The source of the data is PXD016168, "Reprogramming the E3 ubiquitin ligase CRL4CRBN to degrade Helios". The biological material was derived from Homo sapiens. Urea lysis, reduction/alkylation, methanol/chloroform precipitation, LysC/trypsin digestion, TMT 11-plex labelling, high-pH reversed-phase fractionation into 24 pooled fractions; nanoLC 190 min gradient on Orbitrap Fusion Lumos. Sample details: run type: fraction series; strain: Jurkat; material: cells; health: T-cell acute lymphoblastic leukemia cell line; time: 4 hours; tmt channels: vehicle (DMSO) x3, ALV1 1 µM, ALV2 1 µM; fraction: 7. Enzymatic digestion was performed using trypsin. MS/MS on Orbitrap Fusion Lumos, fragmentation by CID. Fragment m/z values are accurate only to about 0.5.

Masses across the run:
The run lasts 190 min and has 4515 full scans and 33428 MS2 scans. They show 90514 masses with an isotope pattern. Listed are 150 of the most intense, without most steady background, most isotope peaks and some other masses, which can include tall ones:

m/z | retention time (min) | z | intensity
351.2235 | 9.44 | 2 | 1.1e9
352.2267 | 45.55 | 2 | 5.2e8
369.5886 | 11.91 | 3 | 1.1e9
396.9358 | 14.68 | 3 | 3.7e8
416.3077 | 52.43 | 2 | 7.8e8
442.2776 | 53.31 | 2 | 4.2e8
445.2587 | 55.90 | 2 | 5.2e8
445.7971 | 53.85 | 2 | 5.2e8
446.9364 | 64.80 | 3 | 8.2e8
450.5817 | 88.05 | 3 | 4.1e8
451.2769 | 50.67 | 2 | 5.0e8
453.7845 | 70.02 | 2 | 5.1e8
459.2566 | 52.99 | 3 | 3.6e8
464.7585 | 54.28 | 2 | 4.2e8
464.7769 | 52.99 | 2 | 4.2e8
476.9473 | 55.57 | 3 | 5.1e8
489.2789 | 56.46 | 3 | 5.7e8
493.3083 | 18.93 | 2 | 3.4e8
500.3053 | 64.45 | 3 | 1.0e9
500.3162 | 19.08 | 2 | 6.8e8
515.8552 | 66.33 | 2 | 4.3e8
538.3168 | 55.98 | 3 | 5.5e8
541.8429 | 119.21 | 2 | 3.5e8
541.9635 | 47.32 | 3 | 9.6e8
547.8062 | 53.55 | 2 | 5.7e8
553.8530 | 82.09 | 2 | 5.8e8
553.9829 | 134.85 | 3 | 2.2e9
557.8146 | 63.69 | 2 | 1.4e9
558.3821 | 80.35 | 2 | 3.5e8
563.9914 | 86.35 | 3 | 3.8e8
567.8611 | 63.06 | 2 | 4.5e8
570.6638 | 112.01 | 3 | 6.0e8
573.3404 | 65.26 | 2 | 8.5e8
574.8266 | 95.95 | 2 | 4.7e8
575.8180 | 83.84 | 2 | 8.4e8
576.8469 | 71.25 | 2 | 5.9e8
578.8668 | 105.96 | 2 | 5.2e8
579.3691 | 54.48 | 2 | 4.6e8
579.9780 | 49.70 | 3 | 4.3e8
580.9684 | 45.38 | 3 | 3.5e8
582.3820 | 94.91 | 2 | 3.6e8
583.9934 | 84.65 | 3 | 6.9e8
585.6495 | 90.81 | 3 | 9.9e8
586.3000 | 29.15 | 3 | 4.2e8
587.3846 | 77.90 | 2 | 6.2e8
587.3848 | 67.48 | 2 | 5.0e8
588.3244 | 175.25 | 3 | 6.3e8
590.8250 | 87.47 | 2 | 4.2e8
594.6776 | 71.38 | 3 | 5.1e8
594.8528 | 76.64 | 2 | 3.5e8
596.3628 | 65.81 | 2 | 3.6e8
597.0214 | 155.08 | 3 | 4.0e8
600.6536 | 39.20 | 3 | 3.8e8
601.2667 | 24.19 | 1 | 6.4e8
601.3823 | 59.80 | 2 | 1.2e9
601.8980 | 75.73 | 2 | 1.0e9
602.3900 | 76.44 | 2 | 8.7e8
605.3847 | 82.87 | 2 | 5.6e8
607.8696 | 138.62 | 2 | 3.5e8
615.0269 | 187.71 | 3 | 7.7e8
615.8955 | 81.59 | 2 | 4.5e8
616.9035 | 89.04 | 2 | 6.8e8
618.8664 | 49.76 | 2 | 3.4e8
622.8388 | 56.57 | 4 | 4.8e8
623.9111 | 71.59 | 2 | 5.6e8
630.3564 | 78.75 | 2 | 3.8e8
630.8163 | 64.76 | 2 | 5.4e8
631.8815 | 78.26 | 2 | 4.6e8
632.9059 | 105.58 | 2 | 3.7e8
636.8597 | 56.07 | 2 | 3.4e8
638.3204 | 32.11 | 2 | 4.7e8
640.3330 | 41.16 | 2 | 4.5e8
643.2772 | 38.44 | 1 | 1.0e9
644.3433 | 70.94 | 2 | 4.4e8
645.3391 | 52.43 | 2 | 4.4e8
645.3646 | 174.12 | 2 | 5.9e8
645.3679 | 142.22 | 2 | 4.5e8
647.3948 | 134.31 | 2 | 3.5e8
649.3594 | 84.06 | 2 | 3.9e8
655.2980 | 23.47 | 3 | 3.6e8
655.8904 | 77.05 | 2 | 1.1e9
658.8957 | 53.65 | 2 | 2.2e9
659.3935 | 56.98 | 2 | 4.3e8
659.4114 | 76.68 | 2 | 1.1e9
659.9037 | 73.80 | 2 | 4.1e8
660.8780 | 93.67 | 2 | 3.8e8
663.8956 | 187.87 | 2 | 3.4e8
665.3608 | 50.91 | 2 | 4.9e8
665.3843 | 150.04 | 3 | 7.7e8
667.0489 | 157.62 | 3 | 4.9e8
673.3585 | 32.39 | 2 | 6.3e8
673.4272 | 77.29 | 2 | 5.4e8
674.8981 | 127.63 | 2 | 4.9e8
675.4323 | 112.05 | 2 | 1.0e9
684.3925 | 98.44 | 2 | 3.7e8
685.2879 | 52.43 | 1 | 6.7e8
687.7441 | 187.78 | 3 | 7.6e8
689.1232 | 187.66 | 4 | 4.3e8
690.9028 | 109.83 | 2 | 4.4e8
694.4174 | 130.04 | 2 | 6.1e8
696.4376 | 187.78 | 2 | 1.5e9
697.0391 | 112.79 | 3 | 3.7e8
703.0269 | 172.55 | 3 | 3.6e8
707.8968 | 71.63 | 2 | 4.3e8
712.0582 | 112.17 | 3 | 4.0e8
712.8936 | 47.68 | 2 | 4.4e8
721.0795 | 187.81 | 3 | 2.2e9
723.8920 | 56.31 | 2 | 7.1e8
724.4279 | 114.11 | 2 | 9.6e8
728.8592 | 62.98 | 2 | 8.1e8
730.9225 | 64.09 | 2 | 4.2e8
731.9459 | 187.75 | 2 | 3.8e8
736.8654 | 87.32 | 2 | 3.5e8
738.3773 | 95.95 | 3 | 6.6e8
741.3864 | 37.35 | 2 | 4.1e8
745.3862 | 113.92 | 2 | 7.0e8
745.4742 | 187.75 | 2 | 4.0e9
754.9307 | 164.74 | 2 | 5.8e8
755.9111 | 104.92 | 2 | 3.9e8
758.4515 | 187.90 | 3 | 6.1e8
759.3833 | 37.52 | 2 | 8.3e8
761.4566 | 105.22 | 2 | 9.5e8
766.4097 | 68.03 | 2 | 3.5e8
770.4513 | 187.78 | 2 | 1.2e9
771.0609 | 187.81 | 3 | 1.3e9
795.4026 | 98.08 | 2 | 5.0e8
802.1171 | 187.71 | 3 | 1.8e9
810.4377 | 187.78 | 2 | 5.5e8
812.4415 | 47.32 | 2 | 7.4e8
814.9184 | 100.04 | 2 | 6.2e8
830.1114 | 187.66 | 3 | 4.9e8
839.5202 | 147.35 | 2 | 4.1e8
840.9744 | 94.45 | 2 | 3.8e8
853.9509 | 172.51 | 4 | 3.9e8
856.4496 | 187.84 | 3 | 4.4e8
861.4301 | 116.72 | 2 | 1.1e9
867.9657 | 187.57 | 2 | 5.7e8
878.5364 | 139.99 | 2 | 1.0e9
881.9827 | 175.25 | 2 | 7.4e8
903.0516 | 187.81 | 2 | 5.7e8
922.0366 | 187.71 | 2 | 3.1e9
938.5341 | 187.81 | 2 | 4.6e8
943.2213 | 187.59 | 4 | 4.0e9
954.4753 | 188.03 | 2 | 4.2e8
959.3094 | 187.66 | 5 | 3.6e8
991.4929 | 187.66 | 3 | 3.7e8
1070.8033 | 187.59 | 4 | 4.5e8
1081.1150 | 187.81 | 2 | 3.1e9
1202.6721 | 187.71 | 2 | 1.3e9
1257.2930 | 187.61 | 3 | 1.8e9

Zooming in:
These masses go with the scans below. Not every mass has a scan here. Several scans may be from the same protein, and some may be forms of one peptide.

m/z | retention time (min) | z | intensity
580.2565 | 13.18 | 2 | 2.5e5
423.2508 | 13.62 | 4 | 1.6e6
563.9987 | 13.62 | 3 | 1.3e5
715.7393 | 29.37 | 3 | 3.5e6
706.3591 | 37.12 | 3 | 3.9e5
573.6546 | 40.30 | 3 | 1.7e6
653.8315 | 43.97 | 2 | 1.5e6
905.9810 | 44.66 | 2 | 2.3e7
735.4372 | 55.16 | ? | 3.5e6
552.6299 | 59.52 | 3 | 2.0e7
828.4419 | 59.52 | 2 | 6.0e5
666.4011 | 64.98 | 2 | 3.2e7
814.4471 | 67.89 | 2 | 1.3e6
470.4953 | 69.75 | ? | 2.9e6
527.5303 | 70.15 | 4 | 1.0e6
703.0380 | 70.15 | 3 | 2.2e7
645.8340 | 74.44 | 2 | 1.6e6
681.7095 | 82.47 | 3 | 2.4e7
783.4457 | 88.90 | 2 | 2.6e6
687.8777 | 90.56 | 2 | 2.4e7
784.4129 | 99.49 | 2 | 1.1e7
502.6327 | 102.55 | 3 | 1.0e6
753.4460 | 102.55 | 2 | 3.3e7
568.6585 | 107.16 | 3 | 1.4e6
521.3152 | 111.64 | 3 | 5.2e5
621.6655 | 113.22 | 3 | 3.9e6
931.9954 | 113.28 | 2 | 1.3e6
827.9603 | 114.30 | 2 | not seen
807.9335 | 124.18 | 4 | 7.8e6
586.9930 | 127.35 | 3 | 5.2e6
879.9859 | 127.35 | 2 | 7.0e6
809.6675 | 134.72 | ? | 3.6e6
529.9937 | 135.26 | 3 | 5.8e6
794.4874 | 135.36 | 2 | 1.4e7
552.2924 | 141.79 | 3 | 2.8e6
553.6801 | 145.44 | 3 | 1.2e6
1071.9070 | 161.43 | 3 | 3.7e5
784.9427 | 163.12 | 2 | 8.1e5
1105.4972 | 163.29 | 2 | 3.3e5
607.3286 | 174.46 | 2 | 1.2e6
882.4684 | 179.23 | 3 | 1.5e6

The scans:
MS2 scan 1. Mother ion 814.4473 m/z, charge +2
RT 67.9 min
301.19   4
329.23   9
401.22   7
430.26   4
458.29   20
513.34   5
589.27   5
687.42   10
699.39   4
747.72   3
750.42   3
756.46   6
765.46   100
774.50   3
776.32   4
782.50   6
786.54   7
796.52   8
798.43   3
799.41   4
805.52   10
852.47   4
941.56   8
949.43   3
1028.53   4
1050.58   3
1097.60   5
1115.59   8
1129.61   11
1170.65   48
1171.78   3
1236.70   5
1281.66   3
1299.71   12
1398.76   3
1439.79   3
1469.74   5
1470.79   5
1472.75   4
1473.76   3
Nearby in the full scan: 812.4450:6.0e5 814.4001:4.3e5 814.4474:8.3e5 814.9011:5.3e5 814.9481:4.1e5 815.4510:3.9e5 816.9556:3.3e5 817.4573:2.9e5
Fragment annotation:
ion	m/z
y5	513.34
y7 +SS	687.42
y12	1170.65
y13 +E	1299.71
b1 +[TMT6plex]-V	329.23
b2 +E	458.29
b5 +PGS	699.39
b7 +LE	941.56
b8 +S	1028.53
b9 +S	1115.59
b13	1439.79
y8-18	798.43
y8-17	799.41
y13-18	1281.66
b9-18	1097.60
a1	301.19
a2	430.26
precursor-18(2+)	805.52
y12 13C	1171.78
Plausible peptides:
1. [TMT6plex]-VEPGSLESSPGLGR[Methyl], probability 0.90
Source protein: La-related protein 4B (LARP4B, Q92615)

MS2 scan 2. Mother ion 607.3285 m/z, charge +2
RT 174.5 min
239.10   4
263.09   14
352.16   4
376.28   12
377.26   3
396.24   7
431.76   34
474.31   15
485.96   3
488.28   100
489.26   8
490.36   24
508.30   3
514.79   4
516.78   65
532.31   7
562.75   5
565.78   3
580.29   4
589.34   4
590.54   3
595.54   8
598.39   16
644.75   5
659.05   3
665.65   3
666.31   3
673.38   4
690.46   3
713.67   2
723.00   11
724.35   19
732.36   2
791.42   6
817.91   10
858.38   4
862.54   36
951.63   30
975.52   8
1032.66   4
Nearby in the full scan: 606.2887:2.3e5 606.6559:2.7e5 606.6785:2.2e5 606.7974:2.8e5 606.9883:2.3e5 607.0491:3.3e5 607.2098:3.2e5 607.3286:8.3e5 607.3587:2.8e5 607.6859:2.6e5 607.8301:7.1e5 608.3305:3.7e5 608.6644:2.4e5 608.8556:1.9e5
Fragment annotation:
ion	m/z
y2 +GY	239.10
y3 +I	352.16
y7	724.35
b1 +[TMT6plex]-F	377.26
b2 +L	490.36
b5 +PGM[Oxidation]	791.42
b6 +A	862.54
b7 +I	975.52
b8 +G	1032.66
precursor-18(2+)	598.39
Plausible peptides:
1. [TMT6plex]-FLPGM[Oxidation]AIGY, probability 0.98
Source protein: Spermidine synthase (SRM, P19623)

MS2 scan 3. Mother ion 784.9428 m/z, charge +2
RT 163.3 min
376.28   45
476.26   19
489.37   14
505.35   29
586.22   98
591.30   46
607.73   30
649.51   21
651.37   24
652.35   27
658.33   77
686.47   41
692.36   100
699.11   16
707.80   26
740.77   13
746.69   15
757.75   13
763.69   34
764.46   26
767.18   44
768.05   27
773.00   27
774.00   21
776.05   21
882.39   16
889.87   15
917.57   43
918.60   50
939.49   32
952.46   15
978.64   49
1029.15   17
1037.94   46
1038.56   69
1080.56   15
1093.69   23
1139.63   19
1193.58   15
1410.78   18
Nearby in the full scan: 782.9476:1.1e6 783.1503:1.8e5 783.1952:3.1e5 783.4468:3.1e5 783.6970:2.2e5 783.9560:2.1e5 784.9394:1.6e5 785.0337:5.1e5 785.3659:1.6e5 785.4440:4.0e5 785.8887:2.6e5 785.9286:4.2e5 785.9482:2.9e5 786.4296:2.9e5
Fragment annotation:
ion	m/z
y1 +K[TMT6plex]	376.28
y2 +L	489.37
y6	978.64
y7 +D	1093.69
b2 +[TMT6plex]-MD	476.26
b3 +D	591.30
b4 +T	692.36
b6 +LF	952.46
b7 +Q	1080.56
b8 +L	1193.58
precursor-18(2+)	776.05
Plausible peptides:
1. [TMT6plex]-MDDTLFQLK[TMT6plex], probability 0.99
Source protein: Charged multivesicular body protein 1a (CHMP1A, Q9HD42)

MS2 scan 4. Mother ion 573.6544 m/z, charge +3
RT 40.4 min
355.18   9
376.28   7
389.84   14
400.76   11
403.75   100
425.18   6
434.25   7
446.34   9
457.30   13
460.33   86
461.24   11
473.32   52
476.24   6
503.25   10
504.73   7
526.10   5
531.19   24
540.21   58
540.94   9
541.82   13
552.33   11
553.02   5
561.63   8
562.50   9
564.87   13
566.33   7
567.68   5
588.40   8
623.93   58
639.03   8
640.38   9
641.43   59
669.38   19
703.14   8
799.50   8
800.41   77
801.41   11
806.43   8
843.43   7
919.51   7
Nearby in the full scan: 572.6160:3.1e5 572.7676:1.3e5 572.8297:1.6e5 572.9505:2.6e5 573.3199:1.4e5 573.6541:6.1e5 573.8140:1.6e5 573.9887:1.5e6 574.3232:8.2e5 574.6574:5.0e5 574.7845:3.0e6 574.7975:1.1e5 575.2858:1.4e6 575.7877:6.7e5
Fragment annotation:
ion	m/z
y1 +K[TMT6plex]	376.28
y2 +P	473.32
y3 +D	588.40
y5 +PD	800.41
y5(2+)	400.76
y6(2+) +L	457.30
y8(2+) +AH	561.63
b5	669.38
b6 +H	806.43
b6(2+)	403.75
b7 +L	919.51
b7(2+)	460.33
b9(2+) +PD	566.33
b10(2+) +D	623.93
y8-18(2+)	552.33
precursor-18(3+)	567.68
y5 13C	801.41
Plausible peptides:
1. [TMT6plex]-SPSPAHLPDDPK[TMT6plex], probability 0.99
Source protein: La-related protein 4B (LARP4B, Q92615)

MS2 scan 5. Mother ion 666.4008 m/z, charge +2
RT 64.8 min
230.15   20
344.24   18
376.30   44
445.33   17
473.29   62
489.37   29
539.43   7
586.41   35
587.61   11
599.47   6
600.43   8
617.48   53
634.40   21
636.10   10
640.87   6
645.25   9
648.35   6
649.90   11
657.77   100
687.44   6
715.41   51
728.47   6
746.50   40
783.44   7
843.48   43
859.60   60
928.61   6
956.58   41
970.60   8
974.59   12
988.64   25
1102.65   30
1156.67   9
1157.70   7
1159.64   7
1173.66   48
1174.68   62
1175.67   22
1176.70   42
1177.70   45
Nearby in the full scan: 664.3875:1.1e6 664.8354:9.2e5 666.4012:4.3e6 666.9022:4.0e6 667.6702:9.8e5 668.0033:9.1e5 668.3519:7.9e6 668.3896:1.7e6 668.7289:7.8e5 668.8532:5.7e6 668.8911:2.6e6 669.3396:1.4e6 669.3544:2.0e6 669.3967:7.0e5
Fragment annotation:
ion	m/z
y1 +K[TMT6plex]	376.30
y2 +L	489.37
y3 +Q	617.48
y4 +E	746.50
y5 +L	859.60
y6 +E	988.64
b1 +[TMT6plex]-N	344.24
b2 +E	473.29
b3 +L	586.41
b4 +E	715.41
b5 +Q	843.48
b6 +L	956.58
y3-18	599.47
y3-17	600.43
y4-18	728.47
y6-18	970.60
a2	445.33
a4	687.44
a6	928.61
precursor-18(2+)	657.77
b3 13C	587.61
Plausible peptides:
1. [TMT6plex]-NELEQLK[TMT6plex], probability 0.70
2. [TMT6plex]-NEIEQLK[TMT6plex], probability 0.25
Source protein: Centromere protein F (CENPF, P49454) (or a close relative)

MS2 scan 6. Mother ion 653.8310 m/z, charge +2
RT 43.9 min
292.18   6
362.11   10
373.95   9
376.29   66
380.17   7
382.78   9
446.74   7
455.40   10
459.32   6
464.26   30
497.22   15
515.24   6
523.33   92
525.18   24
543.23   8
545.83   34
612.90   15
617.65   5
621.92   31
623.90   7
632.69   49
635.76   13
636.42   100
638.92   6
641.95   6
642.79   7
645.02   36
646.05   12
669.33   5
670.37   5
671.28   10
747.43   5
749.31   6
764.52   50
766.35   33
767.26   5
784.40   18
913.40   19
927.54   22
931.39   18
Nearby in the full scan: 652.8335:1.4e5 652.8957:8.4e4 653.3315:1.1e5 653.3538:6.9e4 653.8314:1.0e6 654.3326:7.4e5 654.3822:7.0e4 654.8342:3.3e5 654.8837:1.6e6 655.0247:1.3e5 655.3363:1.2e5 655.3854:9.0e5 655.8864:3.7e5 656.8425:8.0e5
Fragment annotation:
ion	m/z
y1 +K[TMT6plex]	376.29
y2 +M[Oxidation]	523.33
y3 +L	636.42
y4 +Q	764.52
y4(2+)	382.78
y5 +Y	927.54
y5(2+)	464.26
y6(2+) +Y	545.83
b3 +ESY	380.17
b4 +Y	543.23
b5 +Q	671.28
b6 +L	784.40
b7 +M[Oxidation]	931.39
y4-17	747.43
b3-18	362.11
b4-18	525.18
b6-18	766.35
b7-18	913.40
a4	515.24
precursor-18(2+)	645.02
Plausible peptides:
1. ESYYQLM[Oxidation]K[TMT6plex], probability 0.99
Source protein: Spermidine synthase (SRM, P19623)

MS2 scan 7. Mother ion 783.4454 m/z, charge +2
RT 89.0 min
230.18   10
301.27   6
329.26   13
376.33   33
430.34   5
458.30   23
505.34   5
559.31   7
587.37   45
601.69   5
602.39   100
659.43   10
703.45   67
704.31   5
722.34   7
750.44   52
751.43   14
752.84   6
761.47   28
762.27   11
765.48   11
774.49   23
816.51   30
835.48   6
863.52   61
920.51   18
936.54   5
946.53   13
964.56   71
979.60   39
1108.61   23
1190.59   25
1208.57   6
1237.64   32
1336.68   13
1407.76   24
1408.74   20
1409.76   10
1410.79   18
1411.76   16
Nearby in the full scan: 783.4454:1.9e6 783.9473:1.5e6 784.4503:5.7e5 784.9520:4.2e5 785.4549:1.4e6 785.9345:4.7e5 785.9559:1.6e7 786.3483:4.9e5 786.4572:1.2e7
Fragment annotation:
ion	m/z
y1 +K[TMT6plex]	376.33
y2 +E	505.34
y3 +P	602.39
y4 +T	703.45
y5 +I	816.51
y6 +Y	979.60
y7 +E	1108.61
y8 +E	1237.64
b1 +[TMT6plex]-V	329.26
b2 +E	458.30
b3 +E	587.37
b4 +Y	750.44
b5 +I	863.52
b6 +T	964.56
b8 +PE	1190.59
b6-18	946.53
a1	301.27
a2	430.34
a3	559.31
a4	722.34
a5	835.48
a6	936.54
precursor-18(2+)	774.49
y4 13C	704.31
b4 13C	751.43
Plausible peptides:
1. [TMT6plex]-VEEYITPEK[TMT6plex], probability 0.99
Source protein: Lipoyl synthase, mitochondrial (LIAS, O43766)

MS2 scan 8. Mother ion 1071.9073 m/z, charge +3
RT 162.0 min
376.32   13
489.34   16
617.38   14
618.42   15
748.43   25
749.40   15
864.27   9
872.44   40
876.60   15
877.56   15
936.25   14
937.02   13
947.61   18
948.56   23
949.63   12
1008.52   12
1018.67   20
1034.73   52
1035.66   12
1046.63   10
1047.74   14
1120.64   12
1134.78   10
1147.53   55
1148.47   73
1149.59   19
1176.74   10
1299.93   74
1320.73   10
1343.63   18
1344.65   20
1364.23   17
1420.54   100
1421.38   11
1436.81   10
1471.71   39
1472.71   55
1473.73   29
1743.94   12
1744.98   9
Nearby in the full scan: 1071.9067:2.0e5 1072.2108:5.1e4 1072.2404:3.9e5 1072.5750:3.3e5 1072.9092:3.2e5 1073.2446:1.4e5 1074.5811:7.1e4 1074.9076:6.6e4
Fragment annotation:
ion	m/z
y1 +K[TMT6plex]	376.32
y2 +L	489.34
y3 +Q	617.38
y4 +M	748.43
y6 +AQ[Deamidated]	948.56
y7 +V	1047.74
y14(2+)	936.25
b8	1147.53
b10 +PV	1343.63
b11 +Q	1471.71
y13(2+) or b6-18	872.44
y4 13C	749.40
y6 13C	949.63
Plausible peptides:
1. [TMT6plex]-NPSTNFQEPVQPLTQQQVAQ[Deamidated]MQLK[TMT6plex], probability 0.15
2. [TMT6plex]-NPSTNFQEPVQPLTQ[Deamidated]QQVAQMQLK[TMT6plex], probability 0.15
3. [TMT6plex]-NPSTNFQEPVQPLTQQQVAQMQ[Deamidated]LK[TMT6plex], probability 0.15
4. [TMT6plex]-NPSTNFQEPVQPLTQQ[Deamidated]QVAQMQLK[TMT6plex], probability 0.15
Source protein: Spermidine synthase (SRM, P19623), if the peptide is right

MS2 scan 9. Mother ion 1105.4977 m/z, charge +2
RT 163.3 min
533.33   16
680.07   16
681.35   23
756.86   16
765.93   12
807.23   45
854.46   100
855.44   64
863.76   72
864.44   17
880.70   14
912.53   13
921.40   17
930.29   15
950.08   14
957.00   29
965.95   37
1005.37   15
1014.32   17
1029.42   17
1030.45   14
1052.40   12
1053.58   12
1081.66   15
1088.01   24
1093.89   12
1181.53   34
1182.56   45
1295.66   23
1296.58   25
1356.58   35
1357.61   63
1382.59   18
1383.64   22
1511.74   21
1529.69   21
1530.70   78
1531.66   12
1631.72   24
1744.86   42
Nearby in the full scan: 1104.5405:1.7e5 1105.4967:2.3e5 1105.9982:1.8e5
Fragment annotation:
ion	m/z
y6	681.35
y9 +NSF	1029.42
y12 +PTE	1356.58
y14 +SS	1530.70
b3 +[TMT6plex]-M[Oxidation]GV	533.33
b6 +M[Oxidation]SS	854.46
b8 +PT	1052.40
b9 +E	1181.53
b10 +N	1295.66
b11 +S	1382.59
b12 +F	1529.69
b12-18	1511.74
b6 13C	855.44
y9 13C	1030.45
y14 13C	1531.66
Plausible peptides:
1. [TMT6plex]-M[Oxidation]GVM[Oxidation]SSPTENSFTLDADF, probability 0.90
Source protein: Ribonucleoside-diphosphate reductase subunit M2 (RRM2, P31350)

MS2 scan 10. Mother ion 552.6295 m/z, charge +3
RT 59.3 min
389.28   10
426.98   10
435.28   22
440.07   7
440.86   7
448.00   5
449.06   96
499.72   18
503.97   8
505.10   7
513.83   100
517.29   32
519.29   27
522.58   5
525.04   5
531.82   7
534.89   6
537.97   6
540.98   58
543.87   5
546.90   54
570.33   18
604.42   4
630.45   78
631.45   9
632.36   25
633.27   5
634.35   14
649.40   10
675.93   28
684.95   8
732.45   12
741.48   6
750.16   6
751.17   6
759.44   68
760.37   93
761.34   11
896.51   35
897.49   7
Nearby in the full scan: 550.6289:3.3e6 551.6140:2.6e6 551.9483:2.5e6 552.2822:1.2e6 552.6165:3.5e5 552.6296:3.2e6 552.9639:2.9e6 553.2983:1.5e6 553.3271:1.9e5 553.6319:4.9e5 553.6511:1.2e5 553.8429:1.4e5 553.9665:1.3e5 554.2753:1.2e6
Fragment annotation:
ion	m/z
y3 +TIR	389.28
y4 +Q	517.29
y5 +L	630.45
y6 +E	759.44
y7 +H	896.51
y10(2+) +C[Carbamidomethyl]LQ	649.40
b2 +[TMT6plex]-EC[Carbamidomethyl]	519.29
b3 +L	632.36
b4 +Q	760.37
b5 +H	897.49
b6(2+) +E	513.83
b7(2+) +L	570.33
b8(2+) +Q	634.35
b9(2+) +T	684.95
y8-18(2+)	503.97
b9-18(2+)	675.93
a3	604.42
y7(2+) or b5(2+)	449.06
a4 or b10-18(2+)	732.45
precursor-18(3+)	546.90
y5 13C	631.45
b3 13C	633.27
b4 13C	761.34
Plausible peptides:
1. [TMT6plex]-EC[Carbamidomethyl]LQHELQTIR, probability 0.99
Source protein: Centromere protein F (CENPF, P49454)

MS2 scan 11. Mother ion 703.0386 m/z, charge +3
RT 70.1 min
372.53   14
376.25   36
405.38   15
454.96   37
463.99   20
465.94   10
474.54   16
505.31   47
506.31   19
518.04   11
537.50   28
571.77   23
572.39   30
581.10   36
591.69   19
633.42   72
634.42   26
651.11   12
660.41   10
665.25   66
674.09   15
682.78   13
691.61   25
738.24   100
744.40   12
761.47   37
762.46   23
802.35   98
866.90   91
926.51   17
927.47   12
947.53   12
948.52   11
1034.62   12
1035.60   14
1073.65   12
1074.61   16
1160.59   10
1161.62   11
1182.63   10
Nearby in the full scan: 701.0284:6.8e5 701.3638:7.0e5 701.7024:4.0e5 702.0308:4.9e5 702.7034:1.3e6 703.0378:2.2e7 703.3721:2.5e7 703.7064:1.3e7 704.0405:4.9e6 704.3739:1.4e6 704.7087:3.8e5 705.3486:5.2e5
Fragment annotation:
ion	m/z
y1 +K[TMT6plex]	376.25
y2 +E	505.31
y3 +Q	633.42
y4 +Q	761.47
y5 +W	947.53
y5(2+)	474.54
y6 +S	1034.62
y6(2+)	518.04
y7(2+) +F	591.69
b7	926.51
b7(2+)	463.99
b8 +F	1073.65
b8(2+)	537.50
b9 +S	1160.59
b9(2+)	581.10
b10(2+) +W	674.09
b11(2+) +Q	738.24
b12(2+) +Q	802.35
b13(2+) +E	866.90
y4-17	744.40
b7-18(2+)	454.96
b9-18(2+)	571.77
y2 13C	506.31
y3 13C	634.42
y4 13C	762.46
b7 13C	927.47
Plausible peptides:
1. [TMT6plex]-HQASSSVFSWQQEK[TMT6plex], probability 0.99
Source protein: Centromere protein F (CENPF, P49454)

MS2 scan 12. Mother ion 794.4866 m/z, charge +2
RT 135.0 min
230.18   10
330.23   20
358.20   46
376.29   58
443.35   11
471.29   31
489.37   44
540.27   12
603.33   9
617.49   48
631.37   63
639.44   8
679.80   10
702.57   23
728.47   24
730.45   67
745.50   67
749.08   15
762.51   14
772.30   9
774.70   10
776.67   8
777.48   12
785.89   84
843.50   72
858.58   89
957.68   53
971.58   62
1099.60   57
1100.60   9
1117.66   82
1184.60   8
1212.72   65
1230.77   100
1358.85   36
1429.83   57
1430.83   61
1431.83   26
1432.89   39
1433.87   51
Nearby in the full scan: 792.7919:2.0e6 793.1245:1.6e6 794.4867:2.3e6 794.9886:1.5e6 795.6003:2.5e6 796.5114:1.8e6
Fragment annotation:
ion	m/z
y1 +K[TMT6plex]	376.29
y2 +L	489.37
y3 +Q	617.49
y4 +Q	745.50
y5 +L	858.58
y6 +V	957.68
y7 +C[Carbamidomethyl]	1117.66
y8 +L	1230.77
b1 +[TMT6plex]-Q	358.20
b2 +L	471.29
b3 +C[Carbamidomethyl]	631.37
b4 +V	730.45
b5 +L	843.50
b6 +Q	971.58
b7 +Q	1099.60
b8 +L	1212.72
y4-17	728.47
a1	330.23
a2	443.35
a3	603.33
a8	1184.60
precursor-18(2+)	785.89
b7 13C	1100.60
Plausible peptides:
1. [TMT6plex]-QLC[Carbamidomethyl]VLQQLK[TMT6plex], probability 0.99
Source protein: Centromere protein F (CENPF, P49454)

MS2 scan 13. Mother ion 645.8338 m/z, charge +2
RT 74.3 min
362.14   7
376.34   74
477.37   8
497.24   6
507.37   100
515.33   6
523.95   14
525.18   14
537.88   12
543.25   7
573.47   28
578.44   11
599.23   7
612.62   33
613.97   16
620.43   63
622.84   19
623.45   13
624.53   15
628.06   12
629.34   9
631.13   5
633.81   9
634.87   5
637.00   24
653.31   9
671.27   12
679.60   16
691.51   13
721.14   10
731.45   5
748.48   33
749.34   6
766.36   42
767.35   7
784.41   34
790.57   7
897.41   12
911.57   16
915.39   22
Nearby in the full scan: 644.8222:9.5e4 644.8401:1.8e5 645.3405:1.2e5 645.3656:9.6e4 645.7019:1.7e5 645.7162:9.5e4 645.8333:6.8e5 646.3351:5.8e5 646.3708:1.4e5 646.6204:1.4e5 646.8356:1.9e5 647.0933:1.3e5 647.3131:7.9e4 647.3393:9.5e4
Relative to scan 6, this peptide measures about 15.99 Da lighter. Shared peaks include scan 6's b4, b5, b6 and y1. Shifted by that mass: scan 6's b7 to 915.39, y2 to 507.37, y3 to 620.43, y4 to 748.48, y5 to 911.57.
Fragment annotation:
ion	m/z
y1 +K[TMT6plex]	376.34
y2 +M	507.37
y3 +L	620.43
y4 +Q	748.48
y5 +Y	911.57
y6(2+) +Y	537.88
b4	543.25
b5 +Q	671.27
b6 +L	784.41
b7 +M	915.39
y4-17	731.45
b3-18	362.14
b5-18	653.31
b6-18	766.36
b7-18	897.41
a4	515.33
precursor-18(2+)	637.00
y4 13C	749.34
Plausible peptides:
1. ESYYQLMK[TMT6plex], probability 0.99
Source protein: Spermidine synthase (SRM, P19623)

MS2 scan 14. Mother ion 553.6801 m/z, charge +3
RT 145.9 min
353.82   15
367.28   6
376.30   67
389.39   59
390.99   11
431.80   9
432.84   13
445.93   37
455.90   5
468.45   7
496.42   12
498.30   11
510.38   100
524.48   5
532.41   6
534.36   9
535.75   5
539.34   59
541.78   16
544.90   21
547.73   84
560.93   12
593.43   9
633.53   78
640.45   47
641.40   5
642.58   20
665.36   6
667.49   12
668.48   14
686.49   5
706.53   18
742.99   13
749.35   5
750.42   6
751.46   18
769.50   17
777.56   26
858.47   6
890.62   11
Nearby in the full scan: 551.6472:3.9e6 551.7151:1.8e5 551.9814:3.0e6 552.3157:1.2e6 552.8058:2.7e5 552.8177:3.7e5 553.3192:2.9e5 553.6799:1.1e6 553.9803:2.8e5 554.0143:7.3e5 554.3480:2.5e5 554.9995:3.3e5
Fragment annotation:
ion	m/z
y1 +K[TMT6plex]	376.30
y2 +Y	539.34
y3 +T	640.45
y4 +E	769.50
b1 +[TMT6plex]-H	367.28
b3 +IL	593.43
b4 +I	706.53
b4(2+)	353.82
b5 +A	777.56
b5(2+)	389.39
b6 +L	890.62
b6(2+)	445.93
b7(2+) +E	510.38
b8(2+) +T	560.93
b9(2+) +Y	642.58
y4-18	751.46
y5-18(2+)	432.84
y6-18(2+)	468.45
b9-18(2+)	633.53
precursor-18(3+)	547.73
y3 13C	641.40
Plausible peptides:
1. [TMT6plex]-HILIALETYK[TMT6plex], probability 0.99
Source protein: RNA-binding protein RO60 (RO60, P10155)

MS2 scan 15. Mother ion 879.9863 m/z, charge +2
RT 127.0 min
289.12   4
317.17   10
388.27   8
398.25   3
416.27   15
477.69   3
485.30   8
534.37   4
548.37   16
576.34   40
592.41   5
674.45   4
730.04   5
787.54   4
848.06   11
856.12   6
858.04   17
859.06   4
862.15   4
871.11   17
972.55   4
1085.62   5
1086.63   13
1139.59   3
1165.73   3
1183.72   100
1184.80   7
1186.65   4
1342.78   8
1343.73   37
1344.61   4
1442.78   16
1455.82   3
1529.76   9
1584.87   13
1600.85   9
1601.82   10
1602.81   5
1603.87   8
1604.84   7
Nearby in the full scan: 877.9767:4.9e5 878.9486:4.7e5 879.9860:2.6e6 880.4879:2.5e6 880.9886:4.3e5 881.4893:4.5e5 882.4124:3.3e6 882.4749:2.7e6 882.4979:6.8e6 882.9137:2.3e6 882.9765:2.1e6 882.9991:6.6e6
Fragment annotation:
ion	m/z
y6	674.45
y7 +L	787.54
y10 +PTT	1086.63
y11 +P	1183.72
y11(2+)	592.41
y12 +C[Carbamidomethyl]	1343.73
y13 +V	1442.78
b1 +[TMT6plex]-S	317.17
b2 +V	416.27
b3 +C[Carbamidomethyl]	576.34
b8	1085.62
b9 +T	1186.65
b11 +GV	1342.78
b12 +L	1455.82
b13 +E	1584.87
y11-18	1165.73
b2-18	398.25
a1	289.12
a2	388.27
a3	548.37
precursor-18(2+)	871.11
y11 13C	1184.80
y12 13C	1344.61
Plausible peptides:
1. [TMT6plex]-SVC[Carbamidomethyl]PPTTLTGVLER, probability 0.99
Source protein: Transcriptional repressor NF-X1 (NFX1, Q12986)

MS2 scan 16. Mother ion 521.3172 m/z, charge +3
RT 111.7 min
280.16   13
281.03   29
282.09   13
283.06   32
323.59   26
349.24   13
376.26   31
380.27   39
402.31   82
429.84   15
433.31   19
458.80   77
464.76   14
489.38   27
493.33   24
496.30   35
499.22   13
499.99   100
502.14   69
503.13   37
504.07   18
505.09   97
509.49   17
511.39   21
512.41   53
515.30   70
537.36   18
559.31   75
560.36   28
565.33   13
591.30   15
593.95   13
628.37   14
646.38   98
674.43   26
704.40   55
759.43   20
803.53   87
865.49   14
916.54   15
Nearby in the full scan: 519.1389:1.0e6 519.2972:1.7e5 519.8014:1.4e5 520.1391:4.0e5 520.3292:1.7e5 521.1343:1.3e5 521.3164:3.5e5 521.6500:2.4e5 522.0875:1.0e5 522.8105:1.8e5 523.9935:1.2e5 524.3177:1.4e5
Fragment annotation:
ion	m/z
y1 +K[TMT6plex]	376.26
y2 +I	489.38
y4 +SQ	704.40
y5 +V	803.53
b5	759.43
b5(2+)	380.27
b6(2+) +V	429.84
b8(2+) +SQ	537.36
b9(2+) +I	593.95
b4-17	628.37
a2 or y5(2+)	402.31
precursor-18(3+)	515.30
Plausible peptides:
1. [TMT6plex]-SITNNVSQIK[TMT6plex], probability 0.95
Source protein: Kinesin-like protein KIF20B (KIF20B, Q96Q89)

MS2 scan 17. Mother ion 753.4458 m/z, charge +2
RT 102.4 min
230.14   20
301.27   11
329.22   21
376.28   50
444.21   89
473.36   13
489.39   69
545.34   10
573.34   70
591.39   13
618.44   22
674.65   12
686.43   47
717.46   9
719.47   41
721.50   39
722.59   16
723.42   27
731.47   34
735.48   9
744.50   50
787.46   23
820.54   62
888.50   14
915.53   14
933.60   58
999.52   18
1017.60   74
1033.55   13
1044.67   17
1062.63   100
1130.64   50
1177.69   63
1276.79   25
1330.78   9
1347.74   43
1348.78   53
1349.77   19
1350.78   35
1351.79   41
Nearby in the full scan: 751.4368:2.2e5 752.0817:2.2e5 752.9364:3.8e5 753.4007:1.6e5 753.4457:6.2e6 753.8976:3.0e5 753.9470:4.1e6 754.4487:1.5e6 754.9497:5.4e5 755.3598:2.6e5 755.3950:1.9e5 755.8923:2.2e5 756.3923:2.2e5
Fragment annotation:
ion	m/z
y1 +K[TMT6plex]	376.28
y2 +I	489.39
y3 +E	618.44
y4 +T	719.47
y5 +T	820.54
y6 +L	933.60
y7 +E	1062.63
y8 +D	1177.69
b1 +[TMT6plex]-V	329.22
b2 +D	444.21
b3 +E	573.34
b4 +L	686.43
b5 +T	787.46
b6 +T	888.50
b7 +E	1017.60
b8 +I	1130.64
y6-18	915.53
y7-18	1044.67
b7-18	999.52
a1	301.27
a3	545.34
precursor-18(2+)	744.50
Plausible peptides:
1. [TMT6plex]-VDELTTEIK[TMT6plex], probability 0.99
Source protein: Centromere protein F (CENPF, P49454)

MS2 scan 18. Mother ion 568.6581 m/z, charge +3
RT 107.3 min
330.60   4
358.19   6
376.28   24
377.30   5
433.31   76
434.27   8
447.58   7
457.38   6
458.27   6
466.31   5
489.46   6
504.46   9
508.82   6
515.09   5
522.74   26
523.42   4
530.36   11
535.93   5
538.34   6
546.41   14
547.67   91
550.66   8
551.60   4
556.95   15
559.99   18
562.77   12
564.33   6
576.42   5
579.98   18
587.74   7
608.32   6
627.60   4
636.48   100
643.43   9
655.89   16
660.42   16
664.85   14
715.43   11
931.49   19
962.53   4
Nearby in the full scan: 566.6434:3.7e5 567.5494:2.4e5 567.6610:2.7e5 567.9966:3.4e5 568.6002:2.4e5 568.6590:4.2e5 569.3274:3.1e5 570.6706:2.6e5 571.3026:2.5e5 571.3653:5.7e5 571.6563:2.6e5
Fragment annotation:
ion	m/z
y1 +K[TMT6plex]	376.28
y2 +G	433.31
y3 +L	546.41
y4 +N	660.42
b5	715.43
b7 +TD	931.49
b7(2+)	466.31
b8(2+) +I	522.74
b9(2+) +N	579.98
b10(2+) +L	636.48
b11(2+) +G	664.85
y4-17	643.43
y8-18(2+)	535.93
y9-18(2+)	564.33
b7-18(2+)	457.38
b11-18(2+)	655.89
precursor-18(3+)	562.77
y1 13C	377.30
y2 13C	434.27
Plausible peptides:
1. [TMT6plex]-DVDGVTDINLGK[TMT6plex], probability 0.99
Source protein: Monofunctional C1-tetrahydrofolate synthase, mitochondrial (MTHFD1L, Q6UB35)

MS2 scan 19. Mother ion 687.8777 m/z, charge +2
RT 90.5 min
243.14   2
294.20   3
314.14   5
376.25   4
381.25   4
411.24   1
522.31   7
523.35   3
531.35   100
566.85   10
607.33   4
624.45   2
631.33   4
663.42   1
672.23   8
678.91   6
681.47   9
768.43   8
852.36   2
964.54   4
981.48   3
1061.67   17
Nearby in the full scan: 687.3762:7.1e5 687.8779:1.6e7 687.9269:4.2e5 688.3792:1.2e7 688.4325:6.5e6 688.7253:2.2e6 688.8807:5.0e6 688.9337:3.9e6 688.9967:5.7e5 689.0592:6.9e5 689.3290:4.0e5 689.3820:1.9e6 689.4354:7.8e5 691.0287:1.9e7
Fragment annotation:
ion	m/z
y1 +K[TMT6plex]	376.25
y2 +F	523.35
y3 +T	624.45
y4 +G	681.47
y5 +S	768.43
y7 +PV	964.54
y8 +P	1061.67
y8(2+)	531.35
y9(2+) +A	566.85
y10(2+) +E	631.33
b2 +[Acetyl]-AE	243.14
b3 +A	314.14
b4 +P	411.24
b6 +PV	607.33
b9 +SGT	852.36
y4-18	663.42
y8-18(2+)	522.31
b10-18	981.48
precursor-18(2+)	678.91
Plausible peptides:
1. [Acetyl]-AEAPPVSGTFK[TMT6plex], probability 0.99
Source protein: Transcriptional repressor NF-X1 (NFX1, Q12986)

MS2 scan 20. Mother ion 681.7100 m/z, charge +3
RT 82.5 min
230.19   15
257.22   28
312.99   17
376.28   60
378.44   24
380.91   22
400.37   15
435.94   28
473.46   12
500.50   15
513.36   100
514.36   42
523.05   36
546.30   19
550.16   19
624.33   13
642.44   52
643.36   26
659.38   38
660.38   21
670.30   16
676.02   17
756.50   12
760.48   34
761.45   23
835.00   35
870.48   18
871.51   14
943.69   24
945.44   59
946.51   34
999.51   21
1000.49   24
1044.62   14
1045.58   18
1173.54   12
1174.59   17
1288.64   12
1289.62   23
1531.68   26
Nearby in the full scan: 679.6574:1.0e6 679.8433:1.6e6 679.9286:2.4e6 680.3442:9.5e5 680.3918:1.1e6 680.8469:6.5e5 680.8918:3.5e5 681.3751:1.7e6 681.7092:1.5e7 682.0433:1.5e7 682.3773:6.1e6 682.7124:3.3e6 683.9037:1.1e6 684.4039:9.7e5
Fragment annotation:
ion	m/z
y1 +K[TMT6plex]	376.28
y2 +H	513.36
y2(2+)	257.22
y4(2+) +LE	378.44
y5 +D	870.48
y5(2+)	435.94
y6 +E	999.51
y6(2+)	500.50
y7(2+) +V	550.16
b3 +[TMT6plex]-TSQ	546.30
b4 +L	659.38
b5 +T	760.48
b5(2+)	380.91
b7 +GQ	945.44
b7(2+)	473.46
b8 +V	1044.62
b8(2+)	523.05
b9 +E	1173.54
b10 +D	1288.64
y3-18	624.33
y3 or y9(2+)	642.44
precursor-18(3+)	676.02
y2 13C	514.36
b4 13C	660.38
b7 13C	946.51
Plausible peptides:
1. [TMT6plex]-TSQLTGQVEDLEHK[TMT6plex], probability 0.99
Source protein: Centromere protein F (CENPF, P49454)

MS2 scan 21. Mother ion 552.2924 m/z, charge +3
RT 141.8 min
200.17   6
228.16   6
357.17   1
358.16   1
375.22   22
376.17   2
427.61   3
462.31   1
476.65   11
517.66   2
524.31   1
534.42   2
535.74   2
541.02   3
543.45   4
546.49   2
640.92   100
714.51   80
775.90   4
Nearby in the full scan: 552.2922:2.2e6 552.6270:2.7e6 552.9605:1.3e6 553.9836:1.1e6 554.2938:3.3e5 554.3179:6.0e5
Fragment annotation:
ion	m/z
y8(2+)	640.92
y8(3+)	427.61
y9(2+) +F	714.51
y9(3+)	476.65
b2 +NL	228.16
b3 +F	375.22
a2	200.17
Plausible peptides:
1. NLFPLFSHYC[Carbamidomethyl]K[TMT6plex], probability 0.99
Source protein: RAD50-interacting protein 1 (RINT1, Q6NUQ1)

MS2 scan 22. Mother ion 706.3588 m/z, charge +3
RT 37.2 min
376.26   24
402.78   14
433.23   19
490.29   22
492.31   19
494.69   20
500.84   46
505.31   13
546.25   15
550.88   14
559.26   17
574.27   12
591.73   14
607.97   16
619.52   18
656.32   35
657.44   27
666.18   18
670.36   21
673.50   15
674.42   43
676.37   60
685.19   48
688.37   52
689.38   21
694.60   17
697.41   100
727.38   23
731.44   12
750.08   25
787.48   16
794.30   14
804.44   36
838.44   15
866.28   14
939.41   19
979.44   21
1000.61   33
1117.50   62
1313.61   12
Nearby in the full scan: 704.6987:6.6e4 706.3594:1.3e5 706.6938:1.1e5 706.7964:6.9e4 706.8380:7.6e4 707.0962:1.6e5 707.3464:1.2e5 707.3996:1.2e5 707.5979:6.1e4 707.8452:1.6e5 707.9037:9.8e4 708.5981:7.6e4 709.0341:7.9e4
Fragment annotation:
ion	m/z
y1 +K[TMT6plex]	376.26
y2 +N	490.29
y4 +GE	676.37
y5 +Q	804.44
y5(2+)	402.78
y7 +PV	1000.61
y7(2+)	500.84
y11(2+)	731.44
b4	656.32
b5 +A	727.38
b7(2+) +NM[Oxidation]	494.69
b8 +E	1117.50
b8(2+)	559.26
b9(2+) +P	607.97
b10 +V	1313.61
b12(2+) +QG	750.08
y5-17	787.48
Plausible peptides:
1. [TMT6plex]-DDPVANM[Oxidation]EPVQGENK[TMT6plex], probability 0.99
Source protein: Dynein axonemal assembly factor 10 (DNAAF10, Q96MX6)

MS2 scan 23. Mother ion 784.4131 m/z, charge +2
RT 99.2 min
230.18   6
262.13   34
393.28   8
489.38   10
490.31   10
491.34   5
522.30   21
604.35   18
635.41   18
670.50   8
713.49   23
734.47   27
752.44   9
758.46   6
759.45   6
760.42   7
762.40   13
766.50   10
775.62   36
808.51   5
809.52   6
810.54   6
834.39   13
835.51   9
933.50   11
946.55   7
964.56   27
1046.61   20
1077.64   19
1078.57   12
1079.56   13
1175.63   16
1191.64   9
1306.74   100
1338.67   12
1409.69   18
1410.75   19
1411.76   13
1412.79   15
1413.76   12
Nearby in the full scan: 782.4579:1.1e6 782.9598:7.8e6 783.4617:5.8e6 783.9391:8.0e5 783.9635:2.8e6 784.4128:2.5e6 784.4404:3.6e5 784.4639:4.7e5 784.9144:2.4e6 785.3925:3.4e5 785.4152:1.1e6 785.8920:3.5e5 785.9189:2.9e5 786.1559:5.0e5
Fragment annotation:
ion	m/z
y2 +SR	262.13
y5 +LND	604.35
y7 +TE	834.39
y8 +V	933.50
y9 +L	1046.61
y10 +E	1175.63
b1 +[TMT6plex]-Y	393.28
b2 +E	522.30
b3 +L	635.41
b4 +V	734.47
b6 +TE	964.56
b7 +L	1077.64
b8 +N	1191.64
b9 +D	1306.74
b6-18	946.55
precursor-18(2+)	775.62
b7 13C	1078.57
Plausible peptides:
1. [TMT6plex]-YELVTELNDSR, probability 0.99
Source protein: Centromere protein F (CENPF, P49454)

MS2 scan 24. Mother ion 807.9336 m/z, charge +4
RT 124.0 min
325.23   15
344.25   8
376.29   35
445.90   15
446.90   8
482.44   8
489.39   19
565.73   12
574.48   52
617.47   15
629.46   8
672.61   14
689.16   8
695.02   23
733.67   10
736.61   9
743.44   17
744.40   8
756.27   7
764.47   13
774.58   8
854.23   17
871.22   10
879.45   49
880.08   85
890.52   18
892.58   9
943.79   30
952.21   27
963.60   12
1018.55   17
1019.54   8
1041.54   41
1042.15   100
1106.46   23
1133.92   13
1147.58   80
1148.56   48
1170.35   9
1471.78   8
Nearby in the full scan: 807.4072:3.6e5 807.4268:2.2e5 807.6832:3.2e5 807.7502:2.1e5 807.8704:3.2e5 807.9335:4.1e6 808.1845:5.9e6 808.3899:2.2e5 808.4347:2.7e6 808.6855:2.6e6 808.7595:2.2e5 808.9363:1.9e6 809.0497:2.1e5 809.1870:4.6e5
Fragment annotation:
ion	m/z
y1 +K[TMT6plex]	376.29
y2 +L	489.39
y3 +Q	617.47
y4 +M[Oxidation]	764.47
y5 +Q	892.58
y6 +A	963.60
y6(2+)	482.44
y11(2+)	774.58
y13(2+) +PL	879.45
y14(2+) +Q	943.79
y16(2+) +PV	1041.54
y17(2+) +E	1106.46
y18(2+) +Q	1170.35
b1 +[TMT6plex]-N	344.25
b4 +PST	629.46
b5 +N	743.44
b6 +F	890.52
b6(2+)	445.90
b7 +Q	1018.55
b8 +E	1147.58
b8(2+)	574.48
b10(2+) +PV	672.61
b11 +Q	1471.78
b11(2+)	736.61
b18(2+)	1133.92
b5 13C	744.40
b7 13C	1019.54
b8 13C	1148.56
Plausible peptides:
1. [TMT6plex]-NPSTNFQEPVQPLTQQQVAQM[Oxidation]QLK[TMT6plex], probability 0.99
Source protein: Spermidine synthase (SRM, P19623)

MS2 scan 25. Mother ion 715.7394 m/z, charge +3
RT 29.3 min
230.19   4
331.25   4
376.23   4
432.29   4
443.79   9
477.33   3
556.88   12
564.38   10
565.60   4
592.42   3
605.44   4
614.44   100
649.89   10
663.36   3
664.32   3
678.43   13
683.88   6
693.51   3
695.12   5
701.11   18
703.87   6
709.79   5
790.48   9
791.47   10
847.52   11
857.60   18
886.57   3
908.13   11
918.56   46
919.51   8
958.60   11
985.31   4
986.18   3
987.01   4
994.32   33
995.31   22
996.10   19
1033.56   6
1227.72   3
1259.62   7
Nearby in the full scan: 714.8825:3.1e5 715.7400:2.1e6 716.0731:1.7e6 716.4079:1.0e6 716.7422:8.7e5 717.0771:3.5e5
Fragment annotation:
ion	m/z
y1 +K[TMT6plex]	376.23
y2 +T	477.33
y3 +S	564.38
y4 +E	693.51
y5 +P	790.48
y6 +G	847.52
y7 +A	918.56
y8 +D	1033.56
y10 +PE	1259.62
y12(2+) +PK[TMT6plex]	857.60
y13(2+) +T	908.13
b1 +[TMT6plex]-T	331.25
b2 +T	432.29
b4 +PK[TMT6plex]	886.57
b4(2+)	443.79
b6(2+) +PE	556.88
b7 +D	1227.72
b7(2+)	614.44
b8(2+) +A	649.89
b9(2+) +G	678.43
b11(2+) +PE	791.47
precursor-18(3+)	709.79
y7 13C	919.51
Plausible peptides:
1. [TMT6plex]-TTPK[TMT6plex]PEDAGPESTK[TMT6plex], probability 0.99
Source protein: Transcriptional repressor NF-X1 (NFX1, Q12986)

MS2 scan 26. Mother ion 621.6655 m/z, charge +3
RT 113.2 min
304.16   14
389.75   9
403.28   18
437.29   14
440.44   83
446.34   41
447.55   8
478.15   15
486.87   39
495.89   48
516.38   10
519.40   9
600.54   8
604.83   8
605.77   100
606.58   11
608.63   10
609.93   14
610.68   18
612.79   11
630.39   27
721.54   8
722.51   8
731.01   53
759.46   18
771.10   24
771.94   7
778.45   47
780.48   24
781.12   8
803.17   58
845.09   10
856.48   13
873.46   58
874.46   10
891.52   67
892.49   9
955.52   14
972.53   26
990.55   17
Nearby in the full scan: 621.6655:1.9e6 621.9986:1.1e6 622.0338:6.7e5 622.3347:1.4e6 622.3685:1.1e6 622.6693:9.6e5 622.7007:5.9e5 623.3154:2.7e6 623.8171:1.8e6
Fragment annotation:
ion	m/z
y2 +ER	304.16
y3 +V	403.28
y4 +L	516.38
y5 +N	630.39
y6 +E	759.46
y7 +N	873.46
y8 +V	972.53
y8(2+)	486.87
b3 +[TMT6plex]-FAA	519.40
b5 +SD	721.54
b6 +G	778.45
b7 +I	891.52
b7(2+)	446.34
b8 +V	990.55
b8(2+)	495.89
b12(2+)	731.01
b13(2+) +V	780.48
b14(2+) +E	845.09
y7-17	856.48
y8-17	955.52
y7(2+) or b7-18(2+)	437.29
y7 13C	874.46
b7 13C	892.49
Plausible peptides:
1. [TMT6plex]-FAASDGIVNENLVER, probability 0.99
Source protein: Ribonucleoside-diphosphate reductase subunit M2 (RRM2, P31350) (or a close relative)

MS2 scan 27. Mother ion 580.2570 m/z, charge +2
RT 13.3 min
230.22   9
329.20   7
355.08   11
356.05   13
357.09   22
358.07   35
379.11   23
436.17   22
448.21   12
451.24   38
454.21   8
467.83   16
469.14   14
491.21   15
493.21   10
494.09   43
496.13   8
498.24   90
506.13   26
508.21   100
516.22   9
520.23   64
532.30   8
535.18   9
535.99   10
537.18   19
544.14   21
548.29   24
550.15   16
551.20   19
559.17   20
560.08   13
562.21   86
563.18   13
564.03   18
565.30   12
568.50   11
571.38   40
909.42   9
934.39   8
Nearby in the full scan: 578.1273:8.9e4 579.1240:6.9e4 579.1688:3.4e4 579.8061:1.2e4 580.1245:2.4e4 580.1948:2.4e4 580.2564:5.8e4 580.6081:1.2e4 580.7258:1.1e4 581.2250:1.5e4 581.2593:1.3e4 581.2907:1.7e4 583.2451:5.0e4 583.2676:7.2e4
Fragment annotation: no ion series assigned
Plausible peptides: unassigned

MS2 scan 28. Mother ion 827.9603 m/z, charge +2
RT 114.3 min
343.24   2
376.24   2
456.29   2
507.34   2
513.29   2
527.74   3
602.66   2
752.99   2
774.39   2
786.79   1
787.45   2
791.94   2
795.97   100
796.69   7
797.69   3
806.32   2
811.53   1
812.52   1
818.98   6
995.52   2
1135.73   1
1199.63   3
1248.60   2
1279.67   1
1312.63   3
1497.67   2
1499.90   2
Fragment annotation:
ion	m/z
y1 +K[TMT6plex]	376.24
y2 +M	507.34
y8	1199.63
y9 +I	1312.63
b1 +[TMT6plex]-L	343.24
b2 +I	456.29
b3 +G	513.29
b5 +M[Oxidation]N	774.39
b9	1279.67
precursor-18(2+)	818.98
Plausible peptides:
1. [TMT6plex]-LIGM[Oxidation]NC[Carbamidomethyl]TLMK[TMT6plex], probability 0.90
Source protein: Ribonucleoside-diphosphate reductase subunit M2 (RRM2, P31350)

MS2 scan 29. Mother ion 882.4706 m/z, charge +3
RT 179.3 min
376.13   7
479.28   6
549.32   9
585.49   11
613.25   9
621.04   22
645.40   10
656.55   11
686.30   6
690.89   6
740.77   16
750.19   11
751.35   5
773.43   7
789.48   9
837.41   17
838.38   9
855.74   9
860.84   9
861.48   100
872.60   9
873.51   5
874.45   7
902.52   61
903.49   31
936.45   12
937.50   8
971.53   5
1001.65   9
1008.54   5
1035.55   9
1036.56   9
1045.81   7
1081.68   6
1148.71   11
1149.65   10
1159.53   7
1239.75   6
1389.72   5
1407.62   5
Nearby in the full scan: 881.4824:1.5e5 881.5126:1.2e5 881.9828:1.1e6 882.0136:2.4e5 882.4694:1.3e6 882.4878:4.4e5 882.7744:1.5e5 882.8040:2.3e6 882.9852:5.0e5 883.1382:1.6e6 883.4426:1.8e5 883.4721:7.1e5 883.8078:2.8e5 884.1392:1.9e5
Fragment annotation:
ion	m/z
y5	613.25
y7 +SH	837.41
y8 +V	936.45
y9 +V	1035.55
y10 +L	1148.71
y17(2+)	872.60
y23(2+)	1159.53
y23(3+)	773.43
b4	645.40
b6 +SG	789.48
b7 +I	902.52
b10(2+) +PGL	585.49
b11(2+) +A	621.04
b12(2+) +A	656.55
b16(2+)	855.74
b20(2+)	1045.81
b13-18(2+)	690.89
b20-18(2+)	1036.56
a7	874.45
a8	971.53
y7 13C	838.38
b7 13C	903.49
y8 13C	937.50
Plausible peptides:
1. [TMT6plex]-VNSDSGIPGLAASVLVVSHGAYM[Oxidation]R, probability 0.90
Source protein: Fructose-2,6-bisphosphatase TIGAR (TIGAR, Q9NQ88)

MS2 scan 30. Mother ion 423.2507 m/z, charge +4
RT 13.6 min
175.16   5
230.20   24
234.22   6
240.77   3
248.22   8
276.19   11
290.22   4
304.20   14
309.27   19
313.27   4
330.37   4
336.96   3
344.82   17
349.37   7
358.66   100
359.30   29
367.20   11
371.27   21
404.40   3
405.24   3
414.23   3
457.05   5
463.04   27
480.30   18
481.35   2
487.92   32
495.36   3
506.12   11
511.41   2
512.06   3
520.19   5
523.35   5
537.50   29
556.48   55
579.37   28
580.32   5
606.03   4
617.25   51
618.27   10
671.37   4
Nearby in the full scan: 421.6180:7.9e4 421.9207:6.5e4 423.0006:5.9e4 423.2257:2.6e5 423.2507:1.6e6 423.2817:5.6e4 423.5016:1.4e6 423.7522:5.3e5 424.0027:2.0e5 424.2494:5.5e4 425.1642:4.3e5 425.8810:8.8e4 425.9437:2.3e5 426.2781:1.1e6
Fragment annotation:
ion	m/z
y1 +R	175.16
y2 +E	304.20
y4 +SE	520.19
y5 +P	617.25
y5(2+)	309.27
y6(2+) +K[TMT6plex]	487.92
y7(2+) +H	556.48
y7(3+)	371.27
y8(2+) +V	606.03
b1 +[TMT6plex]-H	367.20
b2 +L	480.30
b2(2+)	240.77
b3 +V	579.37
b3(2+)	290.22
b5(2+) +HK[TMT6plex]	537.50
b8(3+) +PSE	463.04
b9(3+) +E	506.12
b4(2+) or b5(3+)	358.66
b2 13C	481.35
b3 13C	580.32
y5 13C	618.27
Plausible peptides:
1. [TMT6plex]-HLVHK[TMT6plex]PSEER, probability 0.99
Source protein: Ribonucleoside-diphosphate reductase subunit M2 (RRM2, P31350)

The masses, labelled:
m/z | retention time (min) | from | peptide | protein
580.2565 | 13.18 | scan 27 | unknown | -
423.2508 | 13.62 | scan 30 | [TMT6plex]-HLVHK[TMT6plex]PSEER | RRM2
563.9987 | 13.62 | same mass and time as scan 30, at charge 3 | [TMT6plex]-HLVHK[TMT6plex]PSEER | RRM2
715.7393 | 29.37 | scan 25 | [TMT6plex]-TTPK[TMT6plex]PEDAGPESTK[TMT6plex] | NFX1
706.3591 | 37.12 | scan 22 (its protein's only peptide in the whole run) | [TMT6plex]-DDPVANM[Oxidation]EPVQGENK[TMT6plex] | DNAAF10 (rests on one peptide)
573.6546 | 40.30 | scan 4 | [TMT6plex]-SPSPAHLPDDPK[TMT6plex] | LARP4B
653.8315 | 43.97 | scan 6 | ESYYQLM[Oxidation]K[TMT6plex] | SRM
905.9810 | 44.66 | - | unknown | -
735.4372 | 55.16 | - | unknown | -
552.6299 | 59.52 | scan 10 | [TMT6plex]-EC[Carbamidomethyl]LQHELQTIR | CENPF
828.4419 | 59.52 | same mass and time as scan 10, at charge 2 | [TMT6plex]-EC[Carbamidomethyl]LQHELQTIR | CENPF
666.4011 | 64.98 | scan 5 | [TMT6plex]-NELEQLK[TMT6plex] (I or L uncertain) | CENPF (or a close relative)
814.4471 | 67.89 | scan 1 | [TMT6plex]-VEPGSLESSPGLGR[Methyl] | LARP4B
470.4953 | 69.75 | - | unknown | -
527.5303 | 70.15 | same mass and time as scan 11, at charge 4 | [TMT6plex]-HQASSSVFSWQQEK[TMT6plex] | CENPF
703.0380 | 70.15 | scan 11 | [TMT6plex]-HQASSSVFSWQQEK[TMT6plex] | CENPF
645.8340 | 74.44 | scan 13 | ESYYQLMK[TMT6plex] | SRM
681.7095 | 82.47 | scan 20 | [TMT6plex]-TSQLTGQVEDLEHK[TMT6plex] | CENPF
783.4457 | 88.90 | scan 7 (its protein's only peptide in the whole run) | [TMT6plex]-VEEYITPEK[TMT6plex] | LIAS (rests on one peptide)
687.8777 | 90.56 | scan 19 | [Acetyl]-AEAPPVSGTFK[TMT6plex] | NFX1
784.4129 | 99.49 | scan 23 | [TMT6plex]-YELVTELNDSR | CENPF
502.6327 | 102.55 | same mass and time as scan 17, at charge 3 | [TMT6plex]-VDELTTEIK[TMT6plex] | CENPF
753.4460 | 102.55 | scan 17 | [TMT6plex]-VDELTTEIK[TMT6plex] | CENPF
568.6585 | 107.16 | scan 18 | [TMT6plex]-DVDGVTDINLGK[TMT6plex] | MTHFD1L
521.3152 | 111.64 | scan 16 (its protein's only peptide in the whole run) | [TMT6plex]-SITNNVSQIK[TMT6plex] | KIF20B (rests on one peptide)
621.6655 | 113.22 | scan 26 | [TMT6plex]-FAASDGIVNENLVER | RRM2 (or a close relative)
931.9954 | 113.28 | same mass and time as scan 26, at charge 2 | [TMT6plex]-FAASDGIVNENLVER | RRM2 (or a close relative)
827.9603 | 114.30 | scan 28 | [TMT6plex]-LIGM[Oxidation]NC[Carbamidomethyl]TLMK[TMT6plex] | RRM2
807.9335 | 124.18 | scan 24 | [TMT6plex]-NPSTNFQEPVQPLTQQQVAQM[Oxidation]QLK[TMT6plex] | SRM
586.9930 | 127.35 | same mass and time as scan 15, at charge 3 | [TMT6plex]-SVC[Carbamidomethyl]PPTTLTGVLER | NFX1
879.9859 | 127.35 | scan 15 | [TMT6plex]-SVC[Carbamidomethyl]PPTTLTGVLER | NFX1
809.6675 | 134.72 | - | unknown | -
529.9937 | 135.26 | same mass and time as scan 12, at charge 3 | [TMT6plex]-QLC[Carbamidomethyl]VLQQLK[TMT6plex] | CENPF
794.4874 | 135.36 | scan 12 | [TMT6plex]-QLC[Carbamidomethyl]VLQQLK[TMT6plex] | CENPF
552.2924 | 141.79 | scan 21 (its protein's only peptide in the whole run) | NLFPLFSHYC[Carbamidomethyl]K[TMT6plex] | RINT1 (rests on one peptide)
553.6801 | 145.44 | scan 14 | [TMT6plex]-HILIALETYK[TMT6plex] | RO60
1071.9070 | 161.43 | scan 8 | [TMT6plex]-NPSTNFQEPVQPLTQQQVAQ[Deamidated]MQLK[TMT6plex] (only a guess) | SRM, if the peptide is right
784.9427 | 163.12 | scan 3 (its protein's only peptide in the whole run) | [TMT6plex]-MDDTLFQLK[TMT6plex] | CHMP1A (rests on one peptide)
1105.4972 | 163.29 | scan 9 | [TMT6plex]-M[Oxidation]GVM[Oxidation]SSPTENSFTLDADF | RRM2
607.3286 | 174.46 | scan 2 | [TMT6plex]-FLPGM[Oxidation]AIGY | SRM
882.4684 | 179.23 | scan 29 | [TMT6plex]-VNSDSGIPGLAASVLVVSHGAYM[Oxidation]R | TIGAR

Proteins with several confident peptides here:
- Scans 1 and 4: 2 peptides of La-related protein 4B (LARP4B, Q92615). These scans cover residues 480-493 and 599-610 of its 738 residues.
- Scans 2, 6, 13 and 24: 3 peptides of Spermidine synthase (SRM, P19623). These scans cover residues 136-144, 187-194 and 254-277 of its 302 residues. Scan 8 may belong here too.
- Scans 5, 10, 11, 12, 17, 20 and 23: 7 peptides of Centromere protein F (CENPF, P49454). These scans cover residues 210-223, 725-738, 1069-1075, 1232-1242, 1315-1325, 2317-2325 and 2836-2844 of its 3114 residues. 1 of the peptides could also come from a close relative.
- Scans 9, 26, 28 and 30: 4 peptides of Ribonucleoside-diphosphate reductase subunit M2 (RRM2, P31350). These scans cover residues 134-148, 279-288, 312-321 and 372-389 of its 389 residues. 1 of the peptides could also come from a close relative.
- Scans 15, 19 and 25: 3 peptides of Transcriptional repressor NF-X1 (NFX1, Q12986). These scans cover residues 2-12, 196-209 and 1065-1078 of its 1120 residues.